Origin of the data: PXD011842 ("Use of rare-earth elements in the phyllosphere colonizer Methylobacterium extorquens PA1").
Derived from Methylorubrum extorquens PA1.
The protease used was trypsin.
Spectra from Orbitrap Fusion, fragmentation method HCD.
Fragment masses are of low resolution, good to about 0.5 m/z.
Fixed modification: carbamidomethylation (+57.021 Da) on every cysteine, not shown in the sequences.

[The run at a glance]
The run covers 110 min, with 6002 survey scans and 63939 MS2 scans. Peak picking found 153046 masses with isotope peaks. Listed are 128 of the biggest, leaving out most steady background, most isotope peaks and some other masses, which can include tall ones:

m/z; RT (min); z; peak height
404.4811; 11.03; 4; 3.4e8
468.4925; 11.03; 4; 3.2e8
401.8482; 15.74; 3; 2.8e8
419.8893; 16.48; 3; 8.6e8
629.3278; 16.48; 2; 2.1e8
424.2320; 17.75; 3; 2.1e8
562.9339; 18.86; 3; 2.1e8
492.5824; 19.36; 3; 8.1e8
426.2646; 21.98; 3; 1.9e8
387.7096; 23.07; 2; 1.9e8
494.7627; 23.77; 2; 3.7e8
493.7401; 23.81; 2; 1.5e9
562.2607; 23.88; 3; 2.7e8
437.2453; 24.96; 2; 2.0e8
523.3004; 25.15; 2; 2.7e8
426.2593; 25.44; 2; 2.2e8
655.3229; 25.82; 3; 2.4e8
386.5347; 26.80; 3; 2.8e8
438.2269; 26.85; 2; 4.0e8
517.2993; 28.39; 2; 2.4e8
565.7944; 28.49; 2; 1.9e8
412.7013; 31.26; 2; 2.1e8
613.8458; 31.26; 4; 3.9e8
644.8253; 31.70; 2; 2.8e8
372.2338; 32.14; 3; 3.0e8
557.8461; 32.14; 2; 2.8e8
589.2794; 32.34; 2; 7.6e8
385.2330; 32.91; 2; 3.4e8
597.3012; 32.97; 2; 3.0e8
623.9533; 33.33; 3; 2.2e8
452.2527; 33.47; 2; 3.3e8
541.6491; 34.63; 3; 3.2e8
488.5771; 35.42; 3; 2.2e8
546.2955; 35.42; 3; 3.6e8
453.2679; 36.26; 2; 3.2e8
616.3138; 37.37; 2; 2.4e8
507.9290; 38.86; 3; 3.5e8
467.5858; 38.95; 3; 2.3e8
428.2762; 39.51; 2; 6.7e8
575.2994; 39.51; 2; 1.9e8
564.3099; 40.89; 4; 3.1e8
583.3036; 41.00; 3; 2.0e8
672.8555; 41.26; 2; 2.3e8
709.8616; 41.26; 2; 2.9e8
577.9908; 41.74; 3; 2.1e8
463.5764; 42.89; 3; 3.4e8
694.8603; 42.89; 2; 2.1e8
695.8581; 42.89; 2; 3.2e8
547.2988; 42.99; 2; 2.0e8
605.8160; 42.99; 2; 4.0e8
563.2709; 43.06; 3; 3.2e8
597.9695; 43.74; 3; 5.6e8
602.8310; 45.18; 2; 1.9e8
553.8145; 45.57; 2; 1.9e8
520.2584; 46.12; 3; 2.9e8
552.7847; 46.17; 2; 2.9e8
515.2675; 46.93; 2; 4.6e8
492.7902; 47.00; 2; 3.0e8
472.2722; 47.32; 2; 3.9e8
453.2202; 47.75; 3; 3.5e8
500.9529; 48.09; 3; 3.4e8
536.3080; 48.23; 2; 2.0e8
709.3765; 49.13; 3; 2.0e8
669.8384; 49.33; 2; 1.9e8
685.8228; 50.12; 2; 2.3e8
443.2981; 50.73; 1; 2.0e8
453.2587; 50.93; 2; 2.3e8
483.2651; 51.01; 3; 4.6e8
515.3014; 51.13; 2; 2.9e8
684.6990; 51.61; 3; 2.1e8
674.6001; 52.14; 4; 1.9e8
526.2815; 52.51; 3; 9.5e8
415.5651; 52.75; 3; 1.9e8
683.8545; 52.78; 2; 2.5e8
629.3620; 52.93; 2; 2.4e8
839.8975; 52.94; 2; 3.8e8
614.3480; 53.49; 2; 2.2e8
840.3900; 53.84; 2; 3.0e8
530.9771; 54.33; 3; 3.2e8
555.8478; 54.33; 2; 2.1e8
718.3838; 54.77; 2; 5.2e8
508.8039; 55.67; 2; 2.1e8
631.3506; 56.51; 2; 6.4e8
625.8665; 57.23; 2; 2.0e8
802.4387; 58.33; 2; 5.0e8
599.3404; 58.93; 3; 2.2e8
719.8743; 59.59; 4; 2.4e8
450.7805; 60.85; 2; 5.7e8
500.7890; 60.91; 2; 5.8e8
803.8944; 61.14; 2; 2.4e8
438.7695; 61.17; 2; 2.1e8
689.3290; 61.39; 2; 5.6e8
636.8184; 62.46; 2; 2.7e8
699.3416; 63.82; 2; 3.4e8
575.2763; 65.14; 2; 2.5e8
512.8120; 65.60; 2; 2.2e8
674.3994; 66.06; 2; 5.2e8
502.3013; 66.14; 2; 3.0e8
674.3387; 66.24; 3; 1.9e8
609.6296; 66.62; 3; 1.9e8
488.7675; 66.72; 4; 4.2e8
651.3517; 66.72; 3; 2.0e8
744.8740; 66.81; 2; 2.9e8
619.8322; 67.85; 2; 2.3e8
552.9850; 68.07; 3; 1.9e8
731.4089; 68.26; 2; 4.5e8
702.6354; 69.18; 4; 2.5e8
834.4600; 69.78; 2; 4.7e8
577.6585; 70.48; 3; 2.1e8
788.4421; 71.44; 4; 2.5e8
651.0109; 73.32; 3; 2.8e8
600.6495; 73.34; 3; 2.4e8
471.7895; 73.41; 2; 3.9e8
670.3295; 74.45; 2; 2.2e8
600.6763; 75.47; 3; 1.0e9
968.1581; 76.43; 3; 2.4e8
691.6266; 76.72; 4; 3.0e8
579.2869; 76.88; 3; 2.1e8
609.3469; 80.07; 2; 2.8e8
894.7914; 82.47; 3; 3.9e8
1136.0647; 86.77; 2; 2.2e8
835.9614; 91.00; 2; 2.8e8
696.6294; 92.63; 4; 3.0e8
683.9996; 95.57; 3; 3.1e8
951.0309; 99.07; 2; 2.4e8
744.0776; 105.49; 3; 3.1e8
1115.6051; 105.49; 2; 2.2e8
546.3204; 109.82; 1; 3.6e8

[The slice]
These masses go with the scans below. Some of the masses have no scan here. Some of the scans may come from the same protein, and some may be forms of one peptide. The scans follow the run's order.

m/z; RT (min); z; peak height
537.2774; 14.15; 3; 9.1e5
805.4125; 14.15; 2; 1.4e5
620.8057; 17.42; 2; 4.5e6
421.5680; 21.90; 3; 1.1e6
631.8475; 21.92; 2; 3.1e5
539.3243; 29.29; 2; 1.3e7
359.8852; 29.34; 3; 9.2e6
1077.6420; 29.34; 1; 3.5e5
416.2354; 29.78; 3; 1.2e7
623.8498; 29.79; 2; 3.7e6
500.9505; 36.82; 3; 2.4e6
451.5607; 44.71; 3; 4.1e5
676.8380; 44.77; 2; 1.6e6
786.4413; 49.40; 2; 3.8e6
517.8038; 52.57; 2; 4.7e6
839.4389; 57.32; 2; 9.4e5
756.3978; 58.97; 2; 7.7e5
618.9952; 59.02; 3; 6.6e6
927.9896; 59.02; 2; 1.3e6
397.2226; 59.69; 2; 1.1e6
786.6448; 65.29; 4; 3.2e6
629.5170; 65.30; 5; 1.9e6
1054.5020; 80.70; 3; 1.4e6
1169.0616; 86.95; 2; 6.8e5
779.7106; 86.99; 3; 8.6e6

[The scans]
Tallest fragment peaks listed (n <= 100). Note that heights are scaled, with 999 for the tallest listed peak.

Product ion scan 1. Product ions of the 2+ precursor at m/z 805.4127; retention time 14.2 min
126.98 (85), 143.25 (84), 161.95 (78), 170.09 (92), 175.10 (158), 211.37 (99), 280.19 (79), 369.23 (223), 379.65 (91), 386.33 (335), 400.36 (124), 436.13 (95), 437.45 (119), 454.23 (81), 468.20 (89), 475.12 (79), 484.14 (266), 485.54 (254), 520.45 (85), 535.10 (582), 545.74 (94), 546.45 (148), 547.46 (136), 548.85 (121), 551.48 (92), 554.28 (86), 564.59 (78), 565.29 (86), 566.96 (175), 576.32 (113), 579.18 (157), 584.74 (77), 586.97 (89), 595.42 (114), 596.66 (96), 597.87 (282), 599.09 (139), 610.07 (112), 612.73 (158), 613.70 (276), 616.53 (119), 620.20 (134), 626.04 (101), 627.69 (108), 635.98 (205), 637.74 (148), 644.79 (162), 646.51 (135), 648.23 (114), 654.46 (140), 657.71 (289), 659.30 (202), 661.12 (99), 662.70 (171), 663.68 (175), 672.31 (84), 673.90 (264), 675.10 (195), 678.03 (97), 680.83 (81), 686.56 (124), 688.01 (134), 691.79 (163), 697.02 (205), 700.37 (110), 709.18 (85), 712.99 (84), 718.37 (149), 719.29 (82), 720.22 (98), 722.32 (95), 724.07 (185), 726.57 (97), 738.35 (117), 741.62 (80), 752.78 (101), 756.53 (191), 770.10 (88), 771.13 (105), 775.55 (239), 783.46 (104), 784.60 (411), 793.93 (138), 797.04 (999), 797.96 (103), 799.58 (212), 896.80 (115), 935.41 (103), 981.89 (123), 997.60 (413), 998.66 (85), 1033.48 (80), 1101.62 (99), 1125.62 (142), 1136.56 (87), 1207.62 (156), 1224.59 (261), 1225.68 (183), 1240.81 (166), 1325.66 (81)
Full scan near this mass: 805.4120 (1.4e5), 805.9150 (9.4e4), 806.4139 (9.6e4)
Proposed peptides:
* AAARNEGQAAANVPNR	near certain, 99%
Labelled peaks: b2 = 143.25, y1 = 175.10, y3-NH3 = 369.23, y3 = 386.33, y4 = 485.54, b6-H2O = 595.42, y7 = 741.62, y15²⁺ = 770.10, y10 = 997.60, y10 13C = 998.66, b12 = 1125.62, b13-NH3 = 1207.62, b13 = 1224.59, b13 13C = 1225.68, y12 = 1240.81

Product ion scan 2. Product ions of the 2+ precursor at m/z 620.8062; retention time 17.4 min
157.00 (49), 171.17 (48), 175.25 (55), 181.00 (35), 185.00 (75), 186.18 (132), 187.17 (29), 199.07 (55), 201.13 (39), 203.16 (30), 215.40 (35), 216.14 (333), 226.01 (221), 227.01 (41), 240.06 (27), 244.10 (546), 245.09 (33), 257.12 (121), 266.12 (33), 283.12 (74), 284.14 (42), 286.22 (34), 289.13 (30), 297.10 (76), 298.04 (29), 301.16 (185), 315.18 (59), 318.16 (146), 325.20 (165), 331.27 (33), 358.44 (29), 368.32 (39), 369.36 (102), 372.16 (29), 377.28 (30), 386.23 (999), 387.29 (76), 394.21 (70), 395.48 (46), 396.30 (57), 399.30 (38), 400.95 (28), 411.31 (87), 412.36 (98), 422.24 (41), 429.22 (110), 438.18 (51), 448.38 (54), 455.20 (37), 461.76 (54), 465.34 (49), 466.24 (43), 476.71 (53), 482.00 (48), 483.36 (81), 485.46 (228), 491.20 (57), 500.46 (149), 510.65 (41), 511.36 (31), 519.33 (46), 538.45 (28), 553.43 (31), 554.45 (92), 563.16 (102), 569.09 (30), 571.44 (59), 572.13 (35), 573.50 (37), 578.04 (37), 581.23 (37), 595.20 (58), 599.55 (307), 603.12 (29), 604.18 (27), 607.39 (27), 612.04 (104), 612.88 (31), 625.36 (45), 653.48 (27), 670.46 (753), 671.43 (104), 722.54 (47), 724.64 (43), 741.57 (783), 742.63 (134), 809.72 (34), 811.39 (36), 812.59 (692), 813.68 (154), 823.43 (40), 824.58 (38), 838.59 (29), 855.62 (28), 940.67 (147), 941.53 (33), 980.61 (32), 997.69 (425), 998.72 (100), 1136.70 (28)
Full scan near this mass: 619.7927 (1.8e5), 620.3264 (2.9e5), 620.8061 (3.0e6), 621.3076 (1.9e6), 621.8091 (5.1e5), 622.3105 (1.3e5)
Compared with scan 1, this peptide measures about 369.21 Da lighter. The peaks in common include scan 1's y1, y3, y4, y7 and y10. Moved by the same mass: scan 1's b13 to 855.62 (b9 here).
Proposed peptides:
* NEGQAAANVPNR	near certain, 99%
Labelled peaks: y1 = 175.25, a2 = 216.14, b2 = 244.10, b3 = 301.16, y3-H2O = 368.32, y3-NH3 = 369.36, y3 = 386.23, y3 13C = 387.29, b4-H2O = 411.31, b4-NH3 = 412.36, b4 = 429.22, b5-NH3 = 483.36, y4 = 485.46, b5 = 500.46, b6-H2O = 553.43, b6-NH3 = 554.45, b6 = 571.44, y5 = 599.55, precursor-H2O²⁺ = 612.04, b7-NH3 = 625.36, y6-NH3 = 653.48, y6 = 670.46, y6 13C = 671.43, y7 = 741.57, y7 13C = 742.63, y8 = 812.59, y8 13C = 813.68, b9-NH3 = 838.59, b9 = 855.62, y9 = 940.67, y9 13C = 941.53, y10-NH3 = 980.61, y10 = 997.69, y10 13C = 998.72

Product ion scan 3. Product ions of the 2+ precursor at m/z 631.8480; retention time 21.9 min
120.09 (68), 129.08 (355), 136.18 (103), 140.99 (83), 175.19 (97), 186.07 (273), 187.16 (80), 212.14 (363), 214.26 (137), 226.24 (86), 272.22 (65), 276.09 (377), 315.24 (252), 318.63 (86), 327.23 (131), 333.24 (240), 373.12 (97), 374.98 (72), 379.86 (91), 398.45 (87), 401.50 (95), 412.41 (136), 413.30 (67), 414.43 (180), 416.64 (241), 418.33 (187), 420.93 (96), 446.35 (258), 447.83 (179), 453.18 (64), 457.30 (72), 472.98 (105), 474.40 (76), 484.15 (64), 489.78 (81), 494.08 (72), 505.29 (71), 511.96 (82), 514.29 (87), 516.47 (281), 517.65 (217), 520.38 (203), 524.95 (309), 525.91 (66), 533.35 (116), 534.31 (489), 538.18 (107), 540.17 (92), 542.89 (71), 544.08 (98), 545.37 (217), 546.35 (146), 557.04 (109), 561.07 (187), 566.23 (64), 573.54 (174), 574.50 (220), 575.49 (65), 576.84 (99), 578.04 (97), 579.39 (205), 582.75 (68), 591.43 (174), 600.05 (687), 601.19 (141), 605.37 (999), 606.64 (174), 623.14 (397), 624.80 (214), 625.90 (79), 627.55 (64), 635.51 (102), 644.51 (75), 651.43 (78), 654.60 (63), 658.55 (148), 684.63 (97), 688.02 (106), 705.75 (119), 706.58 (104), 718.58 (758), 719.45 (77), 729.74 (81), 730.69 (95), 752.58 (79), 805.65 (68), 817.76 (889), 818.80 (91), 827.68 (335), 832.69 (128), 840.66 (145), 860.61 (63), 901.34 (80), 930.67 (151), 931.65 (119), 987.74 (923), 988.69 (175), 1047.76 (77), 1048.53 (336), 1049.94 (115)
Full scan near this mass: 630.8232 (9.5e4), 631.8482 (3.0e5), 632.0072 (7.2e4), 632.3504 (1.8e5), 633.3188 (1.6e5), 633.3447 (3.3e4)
Proposed peptides:
* M[Oxidation]KGIVLAGGSGTR	near certain, 99%
Labelled peaks: a1 = 120.09, y1 = 175.19, y2 or b2 = 276.09, b3-H2O or y3-H2O = 315.24, b3 or y3 = 333.24, a4 = 418.33, b4 = 446.35, y6 = 534.31, b5 = 545.37, y7 = 605.37, precursor-H2O²⁺ = 623.14, b6 = 658.55, y8 = 718.58, y8 13C = 719.45, y9 = 817.76, y9 13C = 818.80, y10 or b10 = 930.67, y11 = 987.74, y11 13C = 988.69

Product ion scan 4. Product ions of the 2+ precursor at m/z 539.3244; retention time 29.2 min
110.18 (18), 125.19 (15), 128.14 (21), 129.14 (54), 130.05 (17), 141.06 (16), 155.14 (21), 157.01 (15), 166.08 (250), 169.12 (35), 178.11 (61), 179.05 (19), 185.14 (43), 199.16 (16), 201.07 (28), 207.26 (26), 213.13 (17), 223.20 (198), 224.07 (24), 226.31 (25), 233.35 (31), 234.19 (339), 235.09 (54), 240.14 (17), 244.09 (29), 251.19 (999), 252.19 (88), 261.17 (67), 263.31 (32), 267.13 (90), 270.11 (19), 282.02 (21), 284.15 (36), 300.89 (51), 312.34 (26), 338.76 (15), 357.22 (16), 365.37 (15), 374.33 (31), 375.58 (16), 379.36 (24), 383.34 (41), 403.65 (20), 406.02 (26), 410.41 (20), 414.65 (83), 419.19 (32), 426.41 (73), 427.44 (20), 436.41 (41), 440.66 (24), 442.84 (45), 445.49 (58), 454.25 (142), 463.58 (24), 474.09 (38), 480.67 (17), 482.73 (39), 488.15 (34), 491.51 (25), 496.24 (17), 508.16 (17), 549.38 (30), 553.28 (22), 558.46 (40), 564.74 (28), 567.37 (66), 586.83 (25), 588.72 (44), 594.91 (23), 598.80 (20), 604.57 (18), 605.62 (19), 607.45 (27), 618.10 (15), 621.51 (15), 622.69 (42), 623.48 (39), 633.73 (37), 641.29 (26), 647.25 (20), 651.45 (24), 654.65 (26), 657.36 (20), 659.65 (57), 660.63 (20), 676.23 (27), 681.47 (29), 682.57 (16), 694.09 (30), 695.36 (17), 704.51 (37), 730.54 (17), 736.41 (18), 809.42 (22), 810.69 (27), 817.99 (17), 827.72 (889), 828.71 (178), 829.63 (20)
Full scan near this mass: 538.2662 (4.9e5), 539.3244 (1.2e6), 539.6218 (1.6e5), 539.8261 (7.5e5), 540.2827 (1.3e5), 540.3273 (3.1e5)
Proposed peptides:
* LHPATLAINK	near certain, 99%
Labelled peaks: a2 = 223.20, b2-H2O = 233.35, b2 = 251.19, y3 = 374.33, y8²⁺ = 414.65, y4 = 445.49, y5 = 558.46, y6 = 659.65, y6 13C = 660.63, b7 = 704.51, y8-NH3 = 810.69, y8 = 827.72, y8 13C = 828.71

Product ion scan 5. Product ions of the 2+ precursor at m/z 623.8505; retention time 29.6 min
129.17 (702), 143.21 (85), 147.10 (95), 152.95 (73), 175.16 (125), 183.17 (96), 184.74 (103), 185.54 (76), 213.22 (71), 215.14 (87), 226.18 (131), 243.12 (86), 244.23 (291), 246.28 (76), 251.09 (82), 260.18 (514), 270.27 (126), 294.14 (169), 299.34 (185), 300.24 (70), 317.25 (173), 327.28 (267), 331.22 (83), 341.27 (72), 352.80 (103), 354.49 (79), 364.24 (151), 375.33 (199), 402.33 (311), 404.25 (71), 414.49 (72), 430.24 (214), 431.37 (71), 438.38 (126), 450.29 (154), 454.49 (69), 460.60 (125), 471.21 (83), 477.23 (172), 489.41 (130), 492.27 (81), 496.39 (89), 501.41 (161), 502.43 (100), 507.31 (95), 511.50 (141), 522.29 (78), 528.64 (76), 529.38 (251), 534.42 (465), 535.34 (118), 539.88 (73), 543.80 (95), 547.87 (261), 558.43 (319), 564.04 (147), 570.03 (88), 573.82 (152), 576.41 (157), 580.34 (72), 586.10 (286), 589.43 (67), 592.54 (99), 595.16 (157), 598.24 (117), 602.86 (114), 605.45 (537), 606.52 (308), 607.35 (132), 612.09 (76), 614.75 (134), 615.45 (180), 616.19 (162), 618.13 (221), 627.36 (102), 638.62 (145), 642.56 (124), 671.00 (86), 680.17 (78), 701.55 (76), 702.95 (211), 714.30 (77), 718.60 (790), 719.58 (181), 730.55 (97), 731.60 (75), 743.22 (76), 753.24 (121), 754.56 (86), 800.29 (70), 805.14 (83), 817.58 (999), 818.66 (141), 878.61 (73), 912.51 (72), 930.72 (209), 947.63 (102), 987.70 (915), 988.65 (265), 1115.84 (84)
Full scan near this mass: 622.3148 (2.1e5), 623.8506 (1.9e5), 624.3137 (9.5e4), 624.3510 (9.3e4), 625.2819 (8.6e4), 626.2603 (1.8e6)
Against scan 3, this peptide measures about 15.99 Da lighter. The peaks in common include scan 3's y1, y6, y7, y8, y9 and y11. Moved by the same mass: that scan's b4 to 430.24, b5 to 529.38, b6 to 642.56.
Proposed peptides:
* MKGIVLAGGSGTR	near certain, 99%
Labelled peaks: y1 = 175.16, b2 = 260.18, b3-H2O = 299.34, b3 = 317.25, a4 or y4-H2O = 402.33, b9²⁺ = 414.49, b4 = 430.24, b4 13C = 431.37, y5 = 477.23, a5 = 501.41, b5-H2O = 511.50, b5 = 529.38, y6 = 534.42, y6 13C = 535.34, y12²⁺ = 558.43, y7 = 605.45, b6 = 642.56, y8-NH3 = 701.55, y8 = 718.60, y8 13C = 719.58, y9 = 817.58, y9 13C = 818.66, y10 = 930.72, y11 = 987.70, y11 13C = 988.65, y12 = 1115.84

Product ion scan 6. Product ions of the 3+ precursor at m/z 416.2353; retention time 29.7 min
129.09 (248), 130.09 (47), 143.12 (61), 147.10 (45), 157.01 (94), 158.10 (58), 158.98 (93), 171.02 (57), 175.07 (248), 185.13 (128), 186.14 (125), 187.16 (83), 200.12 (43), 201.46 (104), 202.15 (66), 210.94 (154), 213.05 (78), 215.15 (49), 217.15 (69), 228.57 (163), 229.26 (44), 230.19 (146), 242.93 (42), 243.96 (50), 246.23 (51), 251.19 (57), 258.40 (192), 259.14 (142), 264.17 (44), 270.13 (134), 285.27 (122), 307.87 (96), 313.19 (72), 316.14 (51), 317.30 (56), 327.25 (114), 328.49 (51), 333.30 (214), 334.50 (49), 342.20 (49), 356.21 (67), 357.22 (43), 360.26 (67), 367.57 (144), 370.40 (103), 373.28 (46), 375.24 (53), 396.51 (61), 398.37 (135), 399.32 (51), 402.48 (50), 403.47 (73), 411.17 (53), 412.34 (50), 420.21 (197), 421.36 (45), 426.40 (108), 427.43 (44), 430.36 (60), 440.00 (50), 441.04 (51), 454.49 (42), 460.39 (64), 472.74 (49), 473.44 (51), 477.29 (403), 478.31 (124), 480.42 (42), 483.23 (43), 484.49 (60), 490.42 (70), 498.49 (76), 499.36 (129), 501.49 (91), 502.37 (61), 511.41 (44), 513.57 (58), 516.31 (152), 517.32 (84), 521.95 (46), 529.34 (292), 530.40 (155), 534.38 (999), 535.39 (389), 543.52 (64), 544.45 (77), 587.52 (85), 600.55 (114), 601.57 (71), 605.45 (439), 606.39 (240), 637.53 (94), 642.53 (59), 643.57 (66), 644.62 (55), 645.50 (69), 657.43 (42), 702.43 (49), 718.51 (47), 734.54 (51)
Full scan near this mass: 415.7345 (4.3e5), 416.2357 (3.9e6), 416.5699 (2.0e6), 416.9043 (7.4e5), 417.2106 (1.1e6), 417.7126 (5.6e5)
The same neutral mass as scan 5, in a different charge state and at about the same time. Recurring here: scan 5's b4, b5, b6, y1, y5, y6, y7 and y8.
Proposed peptides:
* MKGIVLAGGSGTR	near certain, 99%
Labelled peaks: y1 = 175.07, y4²⁺ = 210.94, b3 = 317.30, y3 = 333.30, y4 = 420.21, y4 13C = 421.36, b4 = 430.36, y5 = 477.29, y5 13C = 478.31, b5 = 529.34, y6 = 534.38, y6 13C = 535.39, y7 = 605.45, b6 = 642.53, y8 = 718.51

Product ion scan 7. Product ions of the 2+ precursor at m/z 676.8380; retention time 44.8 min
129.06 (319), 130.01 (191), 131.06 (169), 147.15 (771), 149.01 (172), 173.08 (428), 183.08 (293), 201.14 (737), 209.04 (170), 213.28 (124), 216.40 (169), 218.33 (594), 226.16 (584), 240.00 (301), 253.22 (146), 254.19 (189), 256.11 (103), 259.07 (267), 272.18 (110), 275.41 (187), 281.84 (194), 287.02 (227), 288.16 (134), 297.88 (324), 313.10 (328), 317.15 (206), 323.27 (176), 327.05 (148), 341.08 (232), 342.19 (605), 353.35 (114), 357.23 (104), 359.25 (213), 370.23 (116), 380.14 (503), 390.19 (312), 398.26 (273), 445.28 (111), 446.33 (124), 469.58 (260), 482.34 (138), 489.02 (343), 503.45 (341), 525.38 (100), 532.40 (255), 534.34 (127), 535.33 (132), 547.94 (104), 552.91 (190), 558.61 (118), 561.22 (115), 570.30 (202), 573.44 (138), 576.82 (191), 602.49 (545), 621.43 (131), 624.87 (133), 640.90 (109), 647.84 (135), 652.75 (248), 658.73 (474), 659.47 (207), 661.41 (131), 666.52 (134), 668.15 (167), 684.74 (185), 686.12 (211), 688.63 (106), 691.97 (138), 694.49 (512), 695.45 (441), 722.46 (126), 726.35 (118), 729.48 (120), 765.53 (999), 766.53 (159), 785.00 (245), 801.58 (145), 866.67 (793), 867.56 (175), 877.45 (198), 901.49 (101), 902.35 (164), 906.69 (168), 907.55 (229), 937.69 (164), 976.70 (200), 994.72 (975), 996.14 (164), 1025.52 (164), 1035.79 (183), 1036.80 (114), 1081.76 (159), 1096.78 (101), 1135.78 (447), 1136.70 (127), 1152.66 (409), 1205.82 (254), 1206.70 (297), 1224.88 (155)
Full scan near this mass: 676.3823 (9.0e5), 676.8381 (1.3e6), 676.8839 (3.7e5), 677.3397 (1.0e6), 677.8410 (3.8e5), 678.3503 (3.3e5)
Proposed peptides:
* EAASGATYVLDGAK	near certain, 99%
Labelled peaks: y1 = 147.15, a2 = 173.08, b2-H2O = 183.08, b2 = 201.14, y2 = 218.33, b3-H2O = 254.19, b3 = 272.18, y3 = 275.41, b4 = 359.25, y4 = 390.19, b5-H2O = 398.26, y5 = 503.45, b7-H2O = 570.30, y6 = 602.49, precursor-H2O²⁺ = 668.15, y7 = 765.53, y7 13C = 766.53, y8 = 866.67, y8 13C = 867.56, y9 = 937.69, y10 = 994.72, y11 = 1081.76, b12 = 1135.78, b12 13C = 1136.70, y12 = 1152.66, b13 = 1206.70

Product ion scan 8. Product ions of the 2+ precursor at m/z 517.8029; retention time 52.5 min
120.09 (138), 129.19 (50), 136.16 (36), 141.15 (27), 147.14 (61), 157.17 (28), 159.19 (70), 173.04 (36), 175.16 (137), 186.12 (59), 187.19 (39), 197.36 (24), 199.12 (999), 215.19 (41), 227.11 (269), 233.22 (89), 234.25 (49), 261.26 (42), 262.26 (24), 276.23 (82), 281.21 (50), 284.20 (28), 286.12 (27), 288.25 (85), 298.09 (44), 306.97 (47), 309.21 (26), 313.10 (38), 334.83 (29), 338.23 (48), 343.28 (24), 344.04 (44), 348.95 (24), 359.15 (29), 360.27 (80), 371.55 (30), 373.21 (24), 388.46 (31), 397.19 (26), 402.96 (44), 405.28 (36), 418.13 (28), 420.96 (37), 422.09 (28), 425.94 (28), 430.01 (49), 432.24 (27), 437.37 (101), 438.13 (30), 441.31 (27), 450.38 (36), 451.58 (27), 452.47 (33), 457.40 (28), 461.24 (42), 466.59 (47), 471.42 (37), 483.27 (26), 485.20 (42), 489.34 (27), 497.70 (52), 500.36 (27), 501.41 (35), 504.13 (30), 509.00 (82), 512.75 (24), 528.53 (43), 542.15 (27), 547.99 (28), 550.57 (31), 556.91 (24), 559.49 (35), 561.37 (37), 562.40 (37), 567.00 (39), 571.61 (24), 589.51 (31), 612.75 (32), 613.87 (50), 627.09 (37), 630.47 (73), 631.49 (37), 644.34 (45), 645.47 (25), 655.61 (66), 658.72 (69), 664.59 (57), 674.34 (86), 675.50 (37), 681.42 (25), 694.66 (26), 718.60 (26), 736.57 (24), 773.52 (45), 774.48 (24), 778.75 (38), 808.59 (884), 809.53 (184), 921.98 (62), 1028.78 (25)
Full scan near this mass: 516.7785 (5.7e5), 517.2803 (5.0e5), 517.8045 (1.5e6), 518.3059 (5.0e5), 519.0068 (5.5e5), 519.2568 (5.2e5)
Proposed peptides:
* LIGSNLVYR	near certain, 99%
Labelled peaks: imm. Y = 136.16, y1 = 175.16, a2 = 199.12, b2 = 227.11, y2 = 338.23, y3 = 437.37, precursor-H2O²⁺ = 509.00, y5 = 664.59, y7 = 808.59, y7 13C = 809.53

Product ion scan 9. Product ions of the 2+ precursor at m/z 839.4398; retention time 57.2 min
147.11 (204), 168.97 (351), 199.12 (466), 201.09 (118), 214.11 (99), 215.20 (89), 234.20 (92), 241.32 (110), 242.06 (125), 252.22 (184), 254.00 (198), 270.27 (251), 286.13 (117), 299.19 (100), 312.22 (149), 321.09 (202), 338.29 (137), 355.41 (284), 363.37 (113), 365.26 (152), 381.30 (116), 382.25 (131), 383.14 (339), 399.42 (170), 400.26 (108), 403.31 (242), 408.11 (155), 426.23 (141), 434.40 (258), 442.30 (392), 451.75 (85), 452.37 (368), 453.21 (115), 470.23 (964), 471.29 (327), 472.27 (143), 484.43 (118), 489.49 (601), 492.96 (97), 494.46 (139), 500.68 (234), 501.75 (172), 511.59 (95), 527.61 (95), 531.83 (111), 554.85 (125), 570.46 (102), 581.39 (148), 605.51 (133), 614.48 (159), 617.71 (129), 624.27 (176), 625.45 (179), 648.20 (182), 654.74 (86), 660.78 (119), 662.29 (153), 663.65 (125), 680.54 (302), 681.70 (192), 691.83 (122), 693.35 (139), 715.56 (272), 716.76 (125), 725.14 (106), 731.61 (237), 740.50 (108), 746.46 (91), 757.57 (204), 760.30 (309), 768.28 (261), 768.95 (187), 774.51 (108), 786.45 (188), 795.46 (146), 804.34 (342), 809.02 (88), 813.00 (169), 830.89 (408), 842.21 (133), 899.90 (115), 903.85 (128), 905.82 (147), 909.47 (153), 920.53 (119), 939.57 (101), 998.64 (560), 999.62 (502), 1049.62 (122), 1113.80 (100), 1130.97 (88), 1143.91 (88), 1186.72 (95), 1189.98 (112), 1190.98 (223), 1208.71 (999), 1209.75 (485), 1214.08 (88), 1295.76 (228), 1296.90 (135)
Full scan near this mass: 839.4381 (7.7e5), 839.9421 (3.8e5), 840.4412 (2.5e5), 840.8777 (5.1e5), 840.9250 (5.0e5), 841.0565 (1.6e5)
Proposed peptides:
* APTLSPIPDAPEPASSK	near certain, 99%
Labelled peaks: y1 = 147.11, b2 = 168.97, y2 = 234.20, b3-H2O = 252.22, b3 = 270.27, y3 = 321.09, a4 = 355.41, b4-H2O = 365.26, b4 = 383.14, a5 or y9-H2O²⁺ = 442.30, b5-H2O = 452.37, b5-H2O 13C = 453.21, b5 = 470.23, b5 13C = 471.29, y5 = 489.49, b7 = 680.54, y7 = 715.56, y8 = 786.45, y16²⁺ = 804.34, precursor-H2O²⁺ = 830.89, y10 = 998.64, y12 = 1208.71, y12 13C = 1209.75, y13 = 1295.76, y13 13C = 1296.90

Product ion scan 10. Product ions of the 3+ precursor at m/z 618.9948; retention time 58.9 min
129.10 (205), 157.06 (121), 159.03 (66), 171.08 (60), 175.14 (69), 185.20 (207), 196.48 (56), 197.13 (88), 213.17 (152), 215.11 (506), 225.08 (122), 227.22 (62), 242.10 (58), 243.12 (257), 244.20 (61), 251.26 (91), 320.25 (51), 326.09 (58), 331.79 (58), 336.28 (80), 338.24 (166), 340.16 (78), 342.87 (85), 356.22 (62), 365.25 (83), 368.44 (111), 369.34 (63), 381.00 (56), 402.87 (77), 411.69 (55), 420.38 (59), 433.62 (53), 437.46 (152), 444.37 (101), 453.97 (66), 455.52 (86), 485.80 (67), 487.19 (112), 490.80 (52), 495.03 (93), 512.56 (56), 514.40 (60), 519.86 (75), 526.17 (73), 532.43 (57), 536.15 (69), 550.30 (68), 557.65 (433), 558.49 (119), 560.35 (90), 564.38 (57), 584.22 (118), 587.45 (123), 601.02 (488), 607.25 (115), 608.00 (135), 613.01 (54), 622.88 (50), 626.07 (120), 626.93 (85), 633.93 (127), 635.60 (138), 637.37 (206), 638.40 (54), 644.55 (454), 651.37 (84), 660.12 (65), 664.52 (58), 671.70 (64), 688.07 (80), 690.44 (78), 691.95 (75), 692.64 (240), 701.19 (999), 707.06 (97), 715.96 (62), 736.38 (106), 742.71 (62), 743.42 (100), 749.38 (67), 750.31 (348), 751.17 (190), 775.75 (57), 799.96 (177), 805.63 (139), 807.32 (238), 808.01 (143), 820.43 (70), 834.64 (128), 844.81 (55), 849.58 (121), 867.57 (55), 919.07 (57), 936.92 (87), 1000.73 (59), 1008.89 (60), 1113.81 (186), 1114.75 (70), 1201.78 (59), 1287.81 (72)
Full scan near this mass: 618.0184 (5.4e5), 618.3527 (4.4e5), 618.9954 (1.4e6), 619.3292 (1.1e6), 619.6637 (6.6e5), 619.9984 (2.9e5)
Proposed peptides:
* EILVISSPEHLGNYQR	near certain, 99%
Labelled peaks: y1-H2O = 157.06, y1 = 175.14, a2 = 215.11, b2-H2O = 225.08, b2 = 243.12, b3-H2O = 338.24, b3 = 356.22, b8²⁺ = 420.38, y7²⁺ = 444.37, b5-H2O = 550.30, y9²⁺ = 557.65, y10²⁺ = 601.02, y5 = 637.37, y11²⁺ = 644.55, y12²⁺ = 701.19, y6 = 750.31, y6 13C = 751.17, y14²⁺ = 807.32, y11 = 1287.81

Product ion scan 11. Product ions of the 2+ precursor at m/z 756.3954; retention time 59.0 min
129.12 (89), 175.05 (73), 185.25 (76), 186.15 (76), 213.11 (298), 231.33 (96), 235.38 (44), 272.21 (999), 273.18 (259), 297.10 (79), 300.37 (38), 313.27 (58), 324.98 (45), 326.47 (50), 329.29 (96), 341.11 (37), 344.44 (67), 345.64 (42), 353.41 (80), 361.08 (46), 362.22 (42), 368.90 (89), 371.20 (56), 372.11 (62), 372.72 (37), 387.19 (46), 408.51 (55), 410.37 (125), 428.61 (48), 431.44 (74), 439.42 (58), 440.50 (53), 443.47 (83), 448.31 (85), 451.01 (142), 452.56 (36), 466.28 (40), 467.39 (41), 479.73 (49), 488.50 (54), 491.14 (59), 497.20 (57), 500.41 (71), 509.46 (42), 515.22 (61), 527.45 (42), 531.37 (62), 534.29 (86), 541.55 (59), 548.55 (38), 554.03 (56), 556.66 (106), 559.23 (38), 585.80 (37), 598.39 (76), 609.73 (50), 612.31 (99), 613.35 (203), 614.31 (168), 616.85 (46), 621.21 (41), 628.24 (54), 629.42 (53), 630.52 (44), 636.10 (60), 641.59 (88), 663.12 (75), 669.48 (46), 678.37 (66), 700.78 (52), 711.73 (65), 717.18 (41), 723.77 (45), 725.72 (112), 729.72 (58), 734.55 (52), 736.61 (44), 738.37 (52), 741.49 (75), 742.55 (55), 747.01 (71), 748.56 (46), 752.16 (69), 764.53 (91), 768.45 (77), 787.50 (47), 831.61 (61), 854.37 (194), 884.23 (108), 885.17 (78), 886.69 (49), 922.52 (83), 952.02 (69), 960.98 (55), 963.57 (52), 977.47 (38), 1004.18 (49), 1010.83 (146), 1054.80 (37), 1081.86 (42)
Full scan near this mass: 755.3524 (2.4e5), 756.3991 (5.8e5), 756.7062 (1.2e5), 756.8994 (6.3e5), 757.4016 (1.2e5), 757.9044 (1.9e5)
Proposed peptides:
* LVMSAGVIQPEDPR	near certain, 99%
Labelled peaks: y1 = 175.05, a2 = 185.25, b2 = 213.11, y2 = 272.21, y3 = 387.19, a6 = 531.37, b6 = 559.23, y5 = 613.35, y12-H2O²⁺ = 641.59, y6 = 741.49, y7 = 854.37

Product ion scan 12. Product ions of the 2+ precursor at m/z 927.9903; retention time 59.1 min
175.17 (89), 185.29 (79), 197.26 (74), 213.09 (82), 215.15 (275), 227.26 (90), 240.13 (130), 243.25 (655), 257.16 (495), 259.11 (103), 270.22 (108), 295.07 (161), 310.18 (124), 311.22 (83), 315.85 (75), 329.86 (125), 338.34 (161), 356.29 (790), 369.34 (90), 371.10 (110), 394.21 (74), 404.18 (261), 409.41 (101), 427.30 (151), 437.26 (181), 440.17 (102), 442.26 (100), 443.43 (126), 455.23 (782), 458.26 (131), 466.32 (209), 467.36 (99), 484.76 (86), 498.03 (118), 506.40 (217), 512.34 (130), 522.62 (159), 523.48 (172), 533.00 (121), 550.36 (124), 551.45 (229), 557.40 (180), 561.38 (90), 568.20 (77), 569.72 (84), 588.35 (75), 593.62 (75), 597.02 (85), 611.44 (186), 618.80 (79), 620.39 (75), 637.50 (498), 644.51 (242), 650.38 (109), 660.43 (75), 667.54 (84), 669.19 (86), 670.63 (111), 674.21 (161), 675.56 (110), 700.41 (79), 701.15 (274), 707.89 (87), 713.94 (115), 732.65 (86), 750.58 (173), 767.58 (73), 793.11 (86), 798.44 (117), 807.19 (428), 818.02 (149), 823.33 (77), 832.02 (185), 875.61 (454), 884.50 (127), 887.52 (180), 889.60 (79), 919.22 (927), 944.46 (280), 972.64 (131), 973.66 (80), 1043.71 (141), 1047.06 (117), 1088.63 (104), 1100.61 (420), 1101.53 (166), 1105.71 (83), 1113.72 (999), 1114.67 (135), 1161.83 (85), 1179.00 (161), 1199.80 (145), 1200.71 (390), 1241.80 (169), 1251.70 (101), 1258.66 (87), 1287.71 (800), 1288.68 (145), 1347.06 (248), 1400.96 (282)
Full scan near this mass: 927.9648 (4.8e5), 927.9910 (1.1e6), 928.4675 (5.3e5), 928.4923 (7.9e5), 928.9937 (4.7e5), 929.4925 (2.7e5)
Same neutral mass as scan 10, in a different charge state and at about the same time. Shared peaks include that scan's b2, b3, y1, y9²⁺, y11, y11²⁺, y12²⁺ and y14²⁺.
Proposed peptides:
* EILVISSPEHLGNYQR	near certain, 99%
Labelled peaks: y1 = 175.17, a2 = 215.15, b2 = 243.25, b3-H2O = 338.34, b3 = 356.29, b4 = 455.23, y3 = 466.32, y9²⁺ = 557.40, y5-NH3 = 620.39, y5 or b6-H2O = 637.50, y11²⁺ = 644.51, y12²⁺ = 701.15, y6 or y13²⁺ = 750.58, y14²⁺ = 807.19, y7 = 887.52, precursor-H2O²⁺ = 919.22, b10 = 1105.71, y9 = 1113.72, y9 13C = 1114.67, y10 = 1200.71, y11 = 1287.71, y11 13C = 1288.68

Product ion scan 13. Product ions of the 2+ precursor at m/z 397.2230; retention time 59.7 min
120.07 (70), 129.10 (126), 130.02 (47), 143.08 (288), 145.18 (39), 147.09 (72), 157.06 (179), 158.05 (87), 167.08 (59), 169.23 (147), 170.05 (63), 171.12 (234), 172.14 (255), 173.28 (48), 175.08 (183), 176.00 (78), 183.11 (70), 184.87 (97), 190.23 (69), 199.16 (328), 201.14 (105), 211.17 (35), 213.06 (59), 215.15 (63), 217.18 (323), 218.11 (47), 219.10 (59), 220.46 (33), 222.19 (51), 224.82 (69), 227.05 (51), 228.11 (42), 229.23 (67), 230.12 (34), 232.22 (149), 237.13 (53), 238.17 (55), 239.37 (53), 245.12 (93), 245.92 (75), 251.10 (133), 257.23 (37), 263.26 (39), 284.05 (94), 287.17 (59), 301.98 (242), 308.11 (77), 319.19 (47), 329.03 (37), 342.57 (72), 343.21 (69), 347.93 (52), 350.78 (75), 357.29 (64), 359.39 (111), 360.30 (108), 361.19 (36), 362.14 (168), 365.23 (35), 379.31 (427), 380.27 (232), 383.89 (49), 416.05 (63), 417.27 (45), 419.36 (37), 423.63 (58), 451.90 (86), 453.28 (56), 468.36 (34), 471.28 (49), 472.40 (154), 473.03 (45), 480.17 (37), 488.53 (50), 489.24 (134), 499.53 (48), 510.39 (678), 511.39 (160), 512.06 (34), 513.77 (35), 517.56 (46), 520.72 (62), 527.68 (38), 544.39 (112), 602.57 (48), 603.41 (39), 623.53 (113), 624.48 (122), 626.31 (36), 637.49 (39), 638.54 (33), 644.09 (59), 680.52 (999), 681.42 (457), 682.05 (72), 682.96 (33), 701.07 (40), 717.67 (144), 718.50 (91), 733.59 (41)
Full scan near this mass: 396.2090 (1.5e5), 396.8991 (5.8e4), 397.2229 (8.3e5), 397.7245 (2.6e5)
Proposed peptides:
* IGLMFGR	near certain, 99%
Labelled peaks: a2 = 143.08, b2 = 171.12, y1 = 175.08, y2 = 232.22, b3 = 284.05, y3 = 379.31, y4 = 510.39, y4 13C = 511.39, b5-H2O = 544.39, y5 = 623.53, y6 = 680.52, y6 13C = 681.42

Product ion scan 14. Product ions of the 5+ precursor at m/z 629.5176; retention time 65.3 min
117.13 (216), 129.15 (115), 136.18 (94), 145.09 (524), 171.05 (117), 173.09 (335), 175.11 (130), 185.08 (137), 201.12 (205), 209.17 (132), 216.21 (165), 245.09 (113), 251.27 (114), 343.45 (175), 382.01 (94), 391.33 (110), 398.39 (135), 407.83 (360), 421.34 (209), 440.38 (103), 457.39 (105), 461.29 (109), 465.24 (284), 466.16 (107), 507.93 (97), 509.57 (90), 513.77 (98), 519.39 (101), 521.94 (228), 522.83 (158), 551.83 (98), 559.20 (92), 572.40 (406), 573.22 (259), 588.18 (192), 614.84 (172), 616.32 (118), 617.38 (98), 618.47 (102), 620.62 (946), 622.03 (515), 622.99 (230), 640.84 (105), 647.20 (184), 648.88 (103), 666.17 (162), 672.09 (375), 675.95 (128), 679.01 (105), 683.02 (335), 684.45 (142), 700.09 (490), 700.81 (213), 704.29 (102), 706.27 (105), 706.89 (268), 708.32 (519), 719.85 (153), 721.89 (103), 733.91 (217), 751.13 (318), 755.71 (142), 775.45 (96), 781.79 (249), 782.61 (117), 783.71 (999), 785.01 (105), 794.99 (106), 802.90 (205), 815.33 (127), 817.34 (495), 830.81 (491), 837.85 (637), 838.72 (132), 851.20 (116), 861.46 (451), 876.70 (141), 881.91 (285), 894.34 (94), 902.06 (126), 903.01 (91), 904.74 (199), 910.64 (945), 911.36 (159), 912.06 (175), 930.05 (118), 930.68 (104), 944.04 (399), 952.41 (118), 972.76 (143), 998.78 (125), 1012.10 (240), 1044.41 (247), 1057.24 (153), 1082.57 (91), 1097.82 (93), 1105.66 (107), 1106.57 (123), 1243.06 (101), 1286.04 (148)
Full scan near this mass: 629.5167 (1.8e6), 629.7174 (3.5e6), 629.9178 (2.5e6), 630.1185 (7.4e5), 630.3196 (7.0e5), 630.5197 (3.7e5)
Proposed peptides:
* SGATVFAYHVDHPEAYGVVTLDESGRPLR	near certain, 99%
Labelled peaks: a2 = 117.13, imm. Y = 136.18, b2 = 145.09, y1 = 175.11, b3 = 216.21, y6²⁺ = 343.45, y7²⁺ = 407.83, y10²⁺ = 572.40, b7-H2O = 616.32, y17³⁺ = 620.62, y11²⁺ = 622.03, y13²⁺ = 700.09, y14²⁺ = 781.79, y15²⁺ = 817.34, y22³⁺ = 837.85, y23³⁺ = 861.46, b17²⁺ = 902.06, y17²⁺ = 930.05, y18²⁺ = 998.78, y20²⁺ = 1105.66

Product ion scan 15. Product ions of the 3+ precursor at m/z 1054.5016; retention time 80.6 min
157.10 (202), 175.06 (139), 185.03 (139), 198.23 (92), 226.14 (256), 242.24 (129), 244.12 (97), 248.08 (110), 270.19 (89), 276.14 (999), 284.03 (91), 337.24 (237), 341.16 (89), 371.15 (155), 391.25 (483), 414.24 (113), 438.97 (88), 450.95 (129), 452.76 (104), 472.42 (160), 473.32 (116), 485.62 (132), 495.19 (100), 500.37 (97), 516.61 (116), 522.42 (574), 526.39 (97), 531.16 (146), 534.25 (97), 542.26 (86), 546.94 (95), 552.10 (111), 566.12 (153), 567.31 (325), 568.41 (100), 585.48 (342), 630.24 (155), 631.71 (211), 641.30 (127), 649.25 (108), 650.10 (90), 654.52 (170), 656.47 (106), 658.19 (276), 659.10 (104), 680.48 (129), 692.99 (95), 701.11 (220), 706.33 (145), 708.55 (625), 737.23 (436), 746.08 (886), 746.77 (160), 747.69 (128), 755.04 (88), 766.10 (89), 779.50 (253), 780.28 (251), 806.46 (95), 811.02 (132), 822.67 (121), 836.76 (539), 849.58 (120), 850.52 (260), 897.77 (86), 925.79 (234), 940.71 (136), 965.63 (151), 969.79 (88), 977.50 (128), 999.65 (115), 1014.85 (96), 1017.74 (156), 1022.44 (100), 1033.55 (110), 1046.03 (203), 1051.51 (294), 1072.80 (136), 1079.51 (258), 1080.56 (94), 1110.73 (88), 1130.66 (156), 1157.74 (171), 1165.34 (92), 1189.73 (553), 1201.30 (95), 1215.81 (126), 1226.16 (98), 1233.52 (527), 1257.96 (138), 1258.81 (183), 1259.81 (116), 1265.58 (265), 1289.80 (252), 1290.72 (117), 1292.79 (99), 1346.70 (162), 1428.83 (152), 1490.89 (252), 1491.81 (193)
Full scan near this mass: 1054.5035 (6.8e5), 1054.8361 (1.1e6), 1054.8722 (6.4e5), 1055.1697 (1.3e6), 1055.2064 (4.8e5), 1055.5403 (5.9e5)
Proposed peptides:
* AQHPPQTASVLQGLNEPQWNDAAWMDTR	near certain, 99%
Labelled peaks: y1 = 175.06, y2 = 276.14, b3 = 337.24, y3 = 391.25, y4 = 522.42, b11²⁺ = 566.12, y5 = 708.55, y12²⁺ = 746.08, y6 = 779.50, b16²⁺ = 836.76, y7 = 850.52, y8 = 965.63, b10-H2O = 999.65, b10 = 1017.74, y9 = 1079.51, y9 13C = 1080.56, b11 = 1130.66, b12 = 1258.81, b12 13C = 1259.81, y10 = 1265.58, b14 = 1428.83, y12 = 1490.89, y12 13C = 1491.81

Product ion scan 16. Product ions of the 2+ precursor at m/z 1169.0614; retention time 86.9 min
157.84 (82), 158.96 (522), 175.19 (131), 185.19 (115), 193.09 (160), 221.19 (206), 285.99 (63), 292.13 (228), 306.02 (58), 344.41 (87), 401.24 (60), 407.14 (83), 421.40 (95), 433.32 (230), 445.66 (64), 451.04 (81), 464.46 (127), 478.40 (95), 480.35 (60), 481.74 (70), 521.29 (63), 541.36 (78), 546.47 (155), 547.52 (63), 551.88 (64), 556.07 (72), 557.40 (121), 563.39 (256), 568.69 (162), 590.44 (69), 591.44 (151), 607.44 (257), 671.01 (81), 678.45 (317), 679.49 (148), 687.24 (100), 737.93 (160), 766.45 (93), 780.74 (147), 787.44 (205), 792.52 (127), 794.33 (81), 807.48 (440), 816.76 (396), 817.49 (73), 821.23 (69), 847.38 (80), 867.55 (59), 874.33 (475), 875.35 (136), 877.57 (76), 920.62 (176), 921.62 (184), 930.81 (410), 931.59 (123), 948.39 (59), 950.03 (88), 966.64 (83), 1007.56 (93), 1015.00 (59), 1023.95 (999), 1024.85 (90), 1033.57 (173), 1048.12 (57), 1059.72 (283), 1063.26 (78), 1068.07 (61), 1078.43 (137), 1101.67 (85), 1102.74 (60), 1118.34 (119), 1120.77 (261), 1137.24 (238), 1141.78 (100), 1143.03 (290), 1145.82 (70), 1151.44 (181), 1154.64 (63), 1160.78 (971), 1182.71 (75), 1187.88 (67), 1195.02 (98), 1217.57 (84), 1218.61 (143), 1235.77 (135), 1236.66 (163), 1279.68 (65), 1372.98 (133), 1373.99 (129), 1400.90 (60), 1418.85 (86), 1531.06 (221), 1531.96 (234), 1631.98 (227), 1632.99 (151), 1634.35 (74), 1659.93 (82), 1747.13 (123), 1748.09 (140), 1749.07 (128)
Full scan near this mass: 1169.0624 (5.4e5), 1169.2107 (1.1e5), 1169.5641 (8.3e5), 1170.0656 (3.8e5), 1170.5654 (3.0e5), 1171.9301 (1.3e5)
Proposed peptides:
* GYAWLDTGTHDSLLEAGEFVR	near certain, 99%
Labelled peaks: y1 = 175.19, b2 = 221.19, b3 = 292.13, y3 = 421.40, b4 = 478.40, a5 = 563.39, y5-NH3 = 590.44, b5 = 591.44, y5 = 607.44, y6 = 678.45, y6 13C = 679.49, y12²⁺ = 687.24, y7 or b7 = 807.48, y15²⁺ = 816.76, y16²⁺ = 874.33, y8 = 920.62, y17²⁺ = 930.81, y18²⁺ = 1023.95, y9 = 1033.57, y10 = 1120.77, b11 = 1217.57, y11 = 1235.77, y15 = 1631.98, y15 13C = 1632.99, b15 = 1659.93

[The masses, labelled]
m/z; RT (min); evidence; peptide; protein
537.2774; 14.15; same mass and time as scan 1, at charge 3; AAARNEGQAAANVPNR; glgB
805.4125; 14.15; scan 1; AAARNEGQAAANVPNR; glgB
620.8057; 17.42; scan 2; NEGQAAANVPNR; glgB
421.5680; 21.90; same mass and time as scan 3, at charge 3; M[Oxidation]KGIVLAGGSGTR; rfbA
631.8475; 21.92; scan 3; M[Oxidation]KGIVLAGGSGTR; rfbA
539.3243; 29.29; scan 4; LHPATLAINK; rfbA
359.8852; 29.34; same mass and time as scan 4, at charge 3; LHPATLAINK; rfbA
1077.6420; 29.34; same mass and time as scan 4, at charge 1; LHPATLAINK; rfbA
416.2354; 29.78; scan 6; MKGIVLAGGSGTR; rfbA
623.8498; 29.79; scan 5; MKGIVLAGGSGTR; rfbA
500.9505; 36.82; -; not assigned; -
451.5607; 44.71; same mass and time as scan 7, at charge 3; EAASGATYVLDGAK; trmJ
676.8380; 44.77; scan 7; EAASGATYVLDGAK; trmJ
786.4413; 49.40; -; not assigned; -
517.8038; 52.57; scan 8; LIGSNLVYR; glgB
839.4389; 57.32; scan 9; APTLSPIPDAPEPASSK; DUF502 domain-containing protein (A0A2N9AKT1)
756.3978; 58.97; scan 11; LVMSAGVIQPEDPR; DUF502 domain-containing protein (A0A2N9AKT1)
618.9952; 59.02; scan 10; EILVISSPEHLGNYQR; rfbA
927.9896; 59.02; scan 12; EILVISSPEHLGNYQR; rfbA
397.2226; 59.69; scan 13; IGLMFGR; trmJ
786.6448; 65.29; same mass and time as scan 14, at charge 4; SGATVFAYHVDHPEAYGVVTLDESGRPLR; rfbA
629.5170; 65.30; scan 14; SGATVFAYHVDHPEAYGVVTLDESGRPLR; rfbA
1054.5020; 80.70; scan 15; AQHPPQTASVLQGLNEPQWNDAAWMDTR; glgB
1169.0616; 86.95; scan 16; GYAWLDTGTHDSLLEAGEFVR; rfbA
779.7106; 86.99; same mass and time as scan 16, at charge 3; GYAWLDTGTHDSLLEAGEFVR; rfbA

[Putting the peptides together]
- Scans 1, 2, 8 and 15: 4 peptides of 1,4-alpha-glucan branching enzyme GlgB (glgB, A0A2N9AQP5, Methylorubrum extorquens). These scans cover residues 8-23, 167-175 and 263-290 of its 784 residues.
- Scans 3, 4, 5, 6, 10, 12, 14 and 16: 5 peptides of Glucose-1-phosphate thymidylyltransferase (rfbA, A0AAX3WPQ6, Methylorubrum extorquens). These scans cover residues 1-23, 48-63, 128-156 and 218-238 of its 296 residues.
- Scans 7 and 13: 2 peptides of tRNA (cytidine/uridine-2'-O-)-methyltransferase TrmJ (trmJ, A0A2N9APA4, Methylorubrum extorquens). These scans cover residues 48-61 and 110-116 of its 245 residues.
- Scans 9 and 11: 2 peptides of DUF502 domain-containing protein (TK0001_1291, A0A2N9AKT1, Methylorubrum extorquens). These scans cover residues 16-32 and 233-246 of its 281 residues.